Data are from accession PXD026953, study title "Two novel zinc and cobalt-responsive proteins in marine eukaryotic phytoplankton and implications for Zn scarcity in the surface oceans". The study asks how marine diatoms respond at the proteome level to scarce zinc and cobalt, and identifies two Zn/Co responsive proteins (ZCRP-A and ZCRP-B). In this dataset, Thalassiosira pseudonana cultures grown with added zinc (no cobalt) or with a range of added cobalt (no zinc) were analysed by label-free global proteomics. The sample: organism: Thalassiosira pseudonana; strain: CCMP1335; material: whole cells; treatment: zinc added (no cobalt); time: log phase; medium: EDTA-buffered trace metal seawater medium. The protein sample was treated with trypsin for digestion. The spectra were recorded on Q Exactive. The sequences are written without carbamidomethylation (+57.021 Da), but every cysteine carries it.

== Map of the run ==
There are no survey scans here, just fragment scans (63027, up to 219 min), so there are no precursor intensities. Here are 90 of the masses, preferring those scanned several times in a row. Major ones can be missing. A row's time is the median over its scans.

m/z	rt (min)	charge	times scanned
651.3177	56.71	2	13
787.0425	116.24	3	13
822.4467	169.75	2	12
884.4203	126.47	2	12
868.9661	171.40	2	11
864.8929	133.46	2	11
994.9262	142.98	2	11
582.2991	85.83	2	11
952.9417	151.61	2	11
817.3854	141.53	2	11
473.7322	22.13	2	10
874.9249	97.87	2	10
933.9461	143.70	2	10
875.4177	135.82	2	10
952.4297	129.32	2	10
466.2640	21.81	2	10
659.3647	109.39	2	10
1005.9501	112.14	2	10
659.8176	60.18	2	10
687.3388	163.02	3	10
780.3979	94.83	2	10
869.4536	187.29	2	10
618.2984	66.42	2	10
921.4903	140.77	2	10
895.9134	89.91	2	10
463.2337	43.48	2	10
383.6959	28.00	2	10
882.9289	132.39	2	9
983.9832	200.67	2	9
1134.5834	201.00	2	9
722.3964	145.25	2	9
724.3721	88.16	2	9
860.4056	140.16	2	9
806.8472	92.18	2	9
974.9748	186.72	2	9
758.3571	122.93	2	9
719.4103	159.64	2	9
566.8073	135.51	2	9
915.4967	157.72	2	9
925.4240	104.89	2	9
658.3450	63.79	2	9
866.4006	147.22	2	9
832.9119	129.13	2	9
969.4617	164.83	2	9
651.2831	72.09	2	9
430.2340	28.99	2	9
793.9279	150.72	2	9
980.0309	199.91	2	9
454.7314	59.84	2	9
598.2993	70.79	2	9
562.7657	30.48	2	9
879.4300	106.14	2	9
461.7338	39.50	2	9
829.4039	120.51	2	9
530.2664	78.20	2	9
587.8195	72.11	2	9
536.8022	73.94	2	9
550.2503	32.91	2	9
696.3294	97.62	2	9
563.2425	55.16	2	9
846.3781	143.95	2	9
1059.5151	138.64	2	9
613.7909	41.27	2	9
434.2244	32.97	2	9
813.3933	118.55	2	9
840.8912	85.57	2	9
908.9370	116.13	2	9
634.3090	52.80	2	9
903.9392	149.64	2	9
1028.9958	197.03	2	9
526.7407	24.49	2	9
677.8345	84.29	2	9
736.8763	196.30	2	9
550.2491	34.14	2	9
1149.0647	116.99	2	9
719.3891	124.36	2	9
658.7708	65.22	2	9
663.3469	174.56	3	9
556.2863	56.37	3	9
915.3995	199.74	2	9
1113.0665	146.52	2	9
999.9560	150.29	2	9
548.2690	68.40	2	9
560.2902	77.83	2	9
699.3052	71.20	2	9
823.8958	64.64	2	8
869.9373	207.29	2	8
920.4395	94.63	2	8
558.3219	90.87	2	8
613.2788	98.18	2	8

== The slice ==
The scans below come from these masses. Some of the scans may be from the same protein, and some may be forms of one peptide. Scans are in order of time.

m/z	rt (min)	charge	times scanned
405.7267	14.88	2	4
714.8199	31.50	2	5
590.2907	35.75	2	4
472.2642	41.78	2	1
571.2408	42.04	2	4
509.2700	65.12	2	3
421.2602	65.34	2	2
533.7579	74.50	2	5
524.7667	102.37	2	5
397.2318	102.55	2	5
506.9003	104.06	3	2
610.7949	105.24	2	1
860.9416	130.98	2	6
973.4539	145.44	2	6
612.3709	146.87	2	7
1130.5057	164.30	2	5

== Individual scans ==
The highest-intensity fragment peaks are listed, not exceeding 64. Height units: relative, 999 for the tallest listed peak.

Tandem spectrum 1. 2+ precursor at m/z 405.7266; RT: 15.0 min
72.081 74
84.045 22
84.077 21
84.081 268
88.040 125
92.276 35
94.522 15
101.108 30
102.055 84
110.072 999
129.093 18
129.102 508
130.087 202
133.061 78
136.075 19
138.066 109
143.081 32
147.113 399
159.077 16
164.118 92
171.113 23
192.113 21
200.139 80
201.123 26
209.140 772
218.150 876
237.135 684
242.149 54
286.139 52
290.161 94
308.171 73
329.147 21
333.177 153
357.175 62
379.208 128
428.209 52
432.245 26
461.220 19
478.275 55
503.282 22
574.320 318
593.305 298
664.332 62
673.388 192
Peak annotations: y1 147.113; y2 218.150; y3 333.177; y4 432.245; y5 503.282; y6 574.320; y7 673.388; b2 237.135; b3 308.171; b4 379.208; b5 478.275; b6 593.305; y1-18 129.102; y1-17 130.087; y2-18 200.139; y2-17 201.123; b3-18 290.161; a2 209.140; AA internal 143.081; VA internal 171.113; VAA internal 242.149; AVD internal 286.139; AAVD internal 357.175; Imm-V 72.081; Imm-K-17 84.081; Imm-D 88.040; Imm-K 101.108; Imm-H 110.072
First choice: HVAAVDAK
Certainty: 99%
From: Glyceraldehyde-3-phosphate dehydrogenase (GAPD1, B8BQU2, Thalassiosira pseudonana)

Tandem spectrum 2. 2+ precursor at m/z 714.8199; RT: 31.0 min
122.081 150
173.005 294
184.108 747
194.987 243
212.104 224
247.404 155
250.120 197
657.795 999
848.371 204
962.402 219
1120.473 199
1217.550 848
Peak annotations: y8 848.371; y9 962.402; y11 1120.473; y12 1217.550; y13^2 657.795; b2 212.104; a2 184.108
First choice: NPPGTNSDSPDTAR
Certainty: 90%
From: UDP-N-acetylglucosamine diphosphorylase (THAPSDRAFT_36631, B8LBN3, Thalassiosira pseudonana)

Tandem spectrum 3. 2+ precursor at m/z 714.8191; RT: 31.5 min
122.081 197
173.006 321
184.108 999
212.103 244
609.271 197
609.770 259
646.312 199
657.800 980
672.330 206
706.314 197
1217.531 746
The same precursor as scan 2. Recurring here: that scan's b2, y12 and y13^2.
Peak annotations: y6 646.312; y12 1217.531; y12^2 609.271; y13^2 657.800; b2 212.103; a2 184.108; precursor-17^2 706.314; y12^2 isotope 609.770
First choice: NPPGTNSDSPDTAR
Certainty: 60%
From: UDP-N-acetylglucosamine diphosphorylase (THAPSDRAFT_36631, B8LBN3, Thalassiosira pseudonana), if the peptide is right

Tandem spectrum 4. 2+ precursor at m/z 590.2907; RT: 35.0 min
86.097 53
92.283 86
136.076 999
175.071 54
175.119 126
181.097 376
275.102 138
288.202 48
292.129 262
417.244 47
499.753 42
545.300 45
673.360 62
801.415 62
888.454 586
Peak annotations: y1 175.119; y2 288.202; y3 417.244; y4 545.300; y5 673.360; y6 801.415; y7 888.454; b2 292.129; y8-18^2 499.753; b2-17 275.102; Imm-L/I 86.097; Imm-Y 136.076
First choice: YQSQQQELR
Certainty: 99%
From: Mg-protoporphyrin IX chelatase (chlI, A0T0S0, Thalassiosira pseudonana)

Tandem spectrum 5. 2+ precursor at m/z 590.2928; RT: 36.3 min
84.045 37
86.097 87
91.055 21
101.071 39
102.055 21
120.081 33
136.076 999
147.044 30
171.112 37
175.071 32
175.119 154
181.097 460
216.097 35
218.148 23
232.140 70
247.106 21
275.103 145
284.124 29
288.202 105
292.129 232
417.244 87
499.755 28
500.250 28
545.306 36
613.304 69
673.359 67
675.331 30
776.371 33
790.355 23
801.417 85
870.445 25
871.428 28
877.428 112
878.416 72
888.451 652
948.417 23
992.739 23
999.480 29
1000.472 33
The same precursor as scan 4. Shared peaks include that scan's b2, y1, y2, y3, y4, y5, y6 and y7.
Peak annotations: y1 175.119; y2 288.202; y3 417.244; y4 545.306; y5 673.359; y6 801.417; y7 888.451; b2 292.129; y7-18 870.445; y7-17 871.428; y8-17 999.480; y8-18^2 499.755; y8-17^2 500.250; b2-17 275.103; QS internal 216.097; Imm-E-18 84.045; Imm-L/I 86.097; Imm-Q 101.071; Imm-E 102.055; Imm-Y 136.076
First choice: YQSQQQELR
Certainty: 99%
From: Mg-protoporphyrin IX chelatase (chlI, A0T0S0, Thalassiosira pseudonana)

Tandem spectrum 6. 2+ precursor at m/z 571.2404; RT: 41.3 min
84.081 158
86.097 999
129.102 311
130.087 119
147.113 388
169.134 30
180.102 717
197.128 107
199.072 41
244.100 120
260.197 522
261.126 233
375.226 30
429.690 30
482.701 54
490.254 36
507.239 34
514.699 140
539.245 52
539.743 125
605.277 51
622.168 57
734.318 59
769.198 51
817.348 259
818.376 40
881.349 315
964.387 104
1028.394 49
Peak annotations: y1 147.113; y2 260.197; y3 375.226; y4 490.254; y5 605.277; y6 734.318; y7 881.349; y8 1028.394; y8^2 514.699; b2 261.126; y1-18 129.102; y1-17 130.087; y8-64 964.387; y8-64^2 482.701; b2-64 197.128; precursor-64^2 539.245; Imm-K-17 84.081; Imm-L/I 86.097
First choice: IM[+15.9949]M[+15.9949]EDDDIK
Certainty: 99%
From: Glyceraldehyde-3-phosphate dehydrogenase (GAPD1, B8BQU2, Thalassiosira pseudonana)

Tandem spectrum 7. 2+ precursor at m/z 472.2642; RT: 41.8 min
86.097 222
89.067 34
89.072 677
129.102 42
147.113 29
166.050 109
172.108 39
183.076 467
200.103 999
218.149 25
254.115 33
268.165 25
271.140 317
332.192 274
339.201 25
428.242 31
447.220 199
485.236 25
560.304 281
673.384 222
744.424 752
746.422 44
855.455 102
Peak annotations: y1 147.113; y2 218.149; y4 332.192; y5 447.220; y6 560.304; y7 673.384; y8 744.424; b2 200.103; b3 271.140; y1-18 129.102; y9-17 855.455; b2-17 183.076; b3-17 254.115; a2 172.108; Imm-L/I 86.097
First choice: AQAIIDGGAK
Certainty: 99%
From: Glyceraldehyde-3-phosphate dehydrogenase (GAPD1, B8BQU2, Thalassiosira pseudonana)

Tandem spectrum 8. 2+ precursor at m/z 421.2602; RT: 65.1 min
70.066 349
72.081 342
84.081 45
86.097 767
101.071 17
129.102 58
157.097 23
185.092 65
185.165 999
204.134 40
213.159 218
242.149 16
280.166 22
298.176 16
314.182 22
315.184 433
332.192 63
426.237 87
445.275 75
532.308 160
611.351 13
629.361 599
Peak annotations: y2 204.134; y3 332.192; y4 445.275; y5 532.308; y6 629.361; y6^2 315.184; b2 213.159; y1-18 129.102; y3-18 314.182; y6-18 611.351; a2 185.165; PS-28 internal 157.097; PS internal 185.092; LQ internal 242.149; IPS-18 internal 280.166; IPS internal 298.176; PSLQ internal 426.237; Imm-P 70.066; Imm-V 72.081; Imm-K-17 84.081; Imm-L/I 86.097; Imm-Q 101.071
First choice: VIPSLQGK
Certainty: 99%
From: Glyceraldehyde-3-phosphate dehydrogenase (GAPD1, B8BQU2, Thalassiosira pseudonana)

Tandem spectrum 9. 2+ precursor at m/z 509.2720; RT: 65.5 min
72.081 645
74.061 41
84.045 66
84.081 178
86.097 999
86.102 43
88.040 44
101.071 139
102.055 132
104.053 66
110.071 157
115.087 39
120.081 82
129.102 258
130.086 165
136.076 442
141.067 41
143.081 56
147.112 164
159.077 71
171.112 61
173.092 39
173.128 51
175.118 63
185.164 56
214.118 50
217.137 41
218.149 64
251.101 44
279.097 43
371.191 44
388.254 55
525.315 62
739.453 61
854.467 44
Peak annotations: y1 147.112; y2 218.149; y4 388.254; y5 525.315; y7 739.453; y8 854.467; b2 279.097; y1-18 129.102; y1-17 130.086; a2 251.101; GI internal 171.112; Imm-T 74.061; Imm-K-17 84.081; Imm-L/I 86.097; Imm-D 88.040; Imm-H 110.071; Imm-Y 136.076
First choice: YDTIHGIAK
Certainty: 99%
From: Glyceraldehyde-3-phosphate dehydrogenase (GAPD1, B8BQU2, Thalassiosira pseudonana)

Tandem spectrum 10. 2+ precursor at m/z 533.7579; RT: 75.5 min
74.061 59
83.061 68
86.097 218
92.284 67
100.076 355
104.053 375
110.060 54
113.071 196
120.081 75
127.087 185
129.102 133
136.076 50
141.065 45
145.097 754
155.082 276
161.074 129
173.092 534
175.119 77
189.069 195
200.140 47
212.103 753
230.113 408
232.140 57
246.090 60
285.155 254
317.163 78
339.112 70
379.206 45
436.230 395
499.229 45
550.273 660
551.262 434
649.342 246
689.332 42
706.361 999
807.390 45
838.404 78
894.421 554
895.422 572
Peak annotations: y1 175.119; y2 232.140; y3 379.206; y4 436.230; y5 550.273; y6 649.342; y7 706.361; y9 894.421; b2 173.092; b3 230.113; y7-17 689.332; b2-18 155.082; b3-18 212.103; b6-18 499.229; a2 145.097; GM-28 internal 161.074; GM internal 189.069; GMG internal 246.090; Imm-T 74.061; Imm-M 104.053; Imm-F 120.081; y9 isotope 895.422
First choice: ATGMGVNGFGR
Certainty: 99%
From: Glyceraldehyde-3-phosphate dehydrogenase (GAPD1, B8BQU2, Thalassiosira pseudonana)

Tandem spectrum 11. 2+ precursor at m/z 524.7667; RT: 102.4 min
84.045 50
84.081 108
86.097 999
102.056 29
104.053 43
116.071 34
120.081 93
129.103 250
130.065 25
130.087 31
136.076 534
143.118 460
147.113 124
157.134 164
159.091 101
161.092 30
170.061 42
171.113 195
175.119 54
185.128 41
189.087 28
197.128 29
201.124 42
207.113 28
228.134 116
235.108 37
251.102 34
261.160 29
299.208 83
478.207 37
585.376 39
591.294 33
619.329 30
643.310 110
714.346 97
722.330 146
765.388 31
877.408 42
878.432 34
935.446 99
Peak annotations: y1 175.119; y4 478.207; y5 591.294; y6 722.330; y8 878.432; y9 935.446; b2 171.113; b3 228.134; a2 143.118; Imm-L/I 86.097; Imm-M 104.053
First choice: IGGVMIMGDR
Certainty: 99%
From: Mg-protoporphyrin IX chelatase (chlI, A0T0S0, Thalassiosira pseudonana)

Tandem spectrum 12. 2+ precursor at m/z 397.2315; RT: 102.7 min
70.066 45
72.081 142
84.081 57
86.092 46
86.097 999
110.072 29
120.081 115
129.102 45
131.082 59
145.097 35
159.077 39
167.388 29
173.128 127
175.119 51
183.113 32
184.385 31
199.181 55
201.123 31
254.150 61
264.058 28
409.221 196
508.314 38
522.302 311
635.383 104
Peak annotations: no assignments
First choice: no peptide assigned

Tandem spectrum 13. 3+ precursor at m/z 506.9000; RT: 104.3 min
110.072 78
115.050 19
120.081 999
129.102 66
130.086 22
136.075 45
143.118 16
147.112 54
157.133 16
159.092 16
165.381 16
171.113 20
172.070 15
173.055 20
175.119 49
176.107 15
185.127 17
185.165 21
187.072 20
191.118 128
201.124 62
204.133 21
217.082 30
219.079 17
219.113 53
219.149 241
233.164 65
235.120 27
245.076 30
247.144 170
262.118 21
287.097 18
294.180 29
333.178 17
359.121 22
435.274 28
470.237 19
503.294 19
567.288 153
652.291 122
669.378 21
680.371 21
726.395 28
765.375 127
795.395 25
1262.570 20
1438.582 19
Peak annotations: y1 147.112; y2 204.133; y3 333.178; y4 470.237; y5 567.288; y6 680.371; y7 795.395; b2 219.113; y1-18 129.102; y1-17 130.086; a2 191.118; AD internal 187.072; DE-28 internal 217.082; PH internal 235.120; DE internal 245.076; NF internal 262.118; DEN internal 359.121; Imm-H 110.072; Imm-F 120.081
First choice: FADENFDLPHEGK
Certainty: 99%
From: Peptidyl-prolyl cis-trans isomerase (PPI1, B8BVR6, Thalassiosira pseudonana)

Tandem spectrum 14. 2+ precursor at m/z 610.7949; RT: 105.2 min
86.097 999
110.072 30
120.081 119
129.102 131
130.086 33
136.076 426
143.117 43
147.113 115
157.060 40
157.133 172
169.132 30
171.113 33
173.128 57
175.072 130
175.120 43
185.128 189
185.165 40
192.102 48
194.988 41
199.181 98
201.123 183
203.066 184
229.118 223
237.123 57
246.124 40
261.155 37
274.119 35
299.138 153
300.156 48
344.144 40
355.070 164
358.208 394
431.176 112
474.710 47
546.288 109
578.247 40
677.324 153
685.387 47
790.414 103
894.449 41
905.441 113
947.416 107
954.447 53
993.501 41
Peak annotations: y1 147.113; y5 546.288; y6 677.324; y7 790.414; y8 905.441; b2 203.066; b4 431.176; y1-18 129.102; y1-17 130.086; a2 175.072; DLD internal 344.144; Imm-L/I 86.097
First choice: SDLDLMGNEVK
Certainty: 99%
From: Mg-protoporphyrin IX chelatase (chlI, A0T0S0, Thalassiosira pseudonana)
Likely interfering peptide: LADSFVEVPGGK/2 at m/z 609.82, with b2 185.128; y3 261.155; b3 300.156; y4 358.208; y7 685.387

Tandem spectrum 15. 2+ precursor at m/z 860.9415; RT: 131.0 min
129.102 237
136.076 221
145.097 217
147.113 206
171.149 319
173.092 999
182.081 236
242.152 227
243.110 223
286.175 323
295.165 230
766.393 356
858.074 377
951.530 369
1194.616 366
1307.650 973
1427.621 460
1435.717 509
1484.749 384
Peak annotations: y1 147.113; y6 766.393; y11 1307.650; y12 1435.717; b2 173.092; b3 286.175; y1-18 129.102; a2 145.097; IQ internal 242.152; QN internal 243.110
First choice: TAIQNDQALETEFIK
Certainty: 90%
From: Mg-protoporphyrin IX chelatase (chlI, A0T0S0, Thalassiosira pseudonana)

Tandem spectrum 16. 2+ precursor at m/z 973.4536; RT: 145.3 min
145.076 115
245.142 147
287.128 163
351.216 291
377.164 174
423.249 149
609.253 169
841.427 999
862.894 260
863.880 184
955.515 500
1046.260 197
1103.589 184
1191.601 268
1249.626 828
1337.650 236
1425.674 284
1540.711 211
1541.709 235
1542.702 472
Peak annotations: no assignments
First choice: no confident match

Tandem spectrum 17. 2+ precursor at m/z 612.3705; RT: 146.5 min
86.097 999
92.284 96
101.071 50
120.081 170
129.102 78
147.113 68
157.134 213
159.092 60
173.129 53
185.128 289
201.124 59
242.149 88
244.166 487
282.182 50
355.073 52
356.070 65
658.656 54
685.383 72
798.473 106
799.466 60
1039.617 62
Peak annotations: y1 147.113; y2 244.166; y6 685.383; y7 798.473; y9 1039.617; b2 185.128; y1-18 129.102; a2 157.134; LQ internal 242.149; Imm-L/I 86.097; Imm-Q 101.071
First choice: LALQLNVIDPK
Certainty: 99%
From: Mg-protoporphyrin IX chelatase (chlI, A0T0S0, Thalassiosira pseudonana)

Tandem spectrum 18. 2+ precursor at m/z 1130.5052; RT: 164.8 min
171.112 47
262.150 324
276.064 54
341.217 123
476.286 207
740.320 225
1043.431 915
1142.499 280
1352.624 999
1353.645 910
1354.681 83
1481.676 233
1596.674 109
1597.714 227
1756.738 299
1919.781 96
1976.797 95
Peak annotations: y2 262.150; y6 740.320; y9 1043.431; y10 1142.499; y12 1352.624; y13 1481.676; y14 1596.674; y15 1756.738; y16 1919.781; y17 1976.797; b2 171.112; b4 341.217; CD internal 276.064
First choice: GILGYCDEPLVSTDFESDSR
Certainty: 99%
From: Glyceraldehyde-3-phosphate dehydrogenase (GAPD1, B8BQU2, Thalassiosira pseudonana)

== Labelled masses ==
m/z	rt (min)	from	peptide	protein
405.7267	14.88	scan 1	HVAAVDAK	GAPD1
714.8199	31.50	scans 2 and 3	NPPGTNSDSPDTAR	UDP-N-acetylglucosamine diphosphorylase (B8LBN3)
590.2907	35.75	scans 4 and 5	YQSQQQELR	chlI
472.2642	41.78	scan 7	AQAIIDGGAK	GAPD1
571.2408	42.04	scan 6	IM[+15.9949]M[+15.9949]EDDDIK	GAPD1
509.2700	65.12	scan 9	YDTIHGIAK	GAPD1
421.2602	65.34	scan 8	VIPSLQGK	GAPD1
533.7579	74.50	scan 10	ATGMGVNGFGR	GAPD1
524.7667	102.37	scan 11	IGGVMIMGDR	chlI
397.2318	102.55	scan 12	no label	-
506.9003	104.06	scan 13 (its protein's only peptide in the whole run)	FADENFDLPHEGK	PPI1 (rests on one peptide)
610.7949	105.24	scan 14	SDLDLMGNEVK	chlI
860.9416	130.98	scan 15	TAIQNDQALETEFIK	chlI
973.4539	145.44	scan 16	no label	-
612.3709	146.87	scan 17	LALQLNVIDPK	chlI
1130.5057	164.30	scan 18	GILGYCDEPLVSTDFESDSR	GAPD1

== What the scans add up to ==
- Scans 1, 6, 7, 8, 9, 10 and 18: 7 peptides of Glyceraldehyde-3-phosphate dehydrogenase (GAPD1, B8BQU2, Thalassiosira pseudonana). These scans cover residues 37-47, 55-63, 83-91, 142-151, 255-262, 307-326 and 365-372 of its 375 residues.
- Scans 4, 5, 11, 14, 15 and 17: 5 peptides of Mg-protoporphyrin IX chelatase (chlI, A0T0S0, Thalassiosira pseudonana). These scans cover residues 27-47, 78-103 and 245-253 of its 353 residues.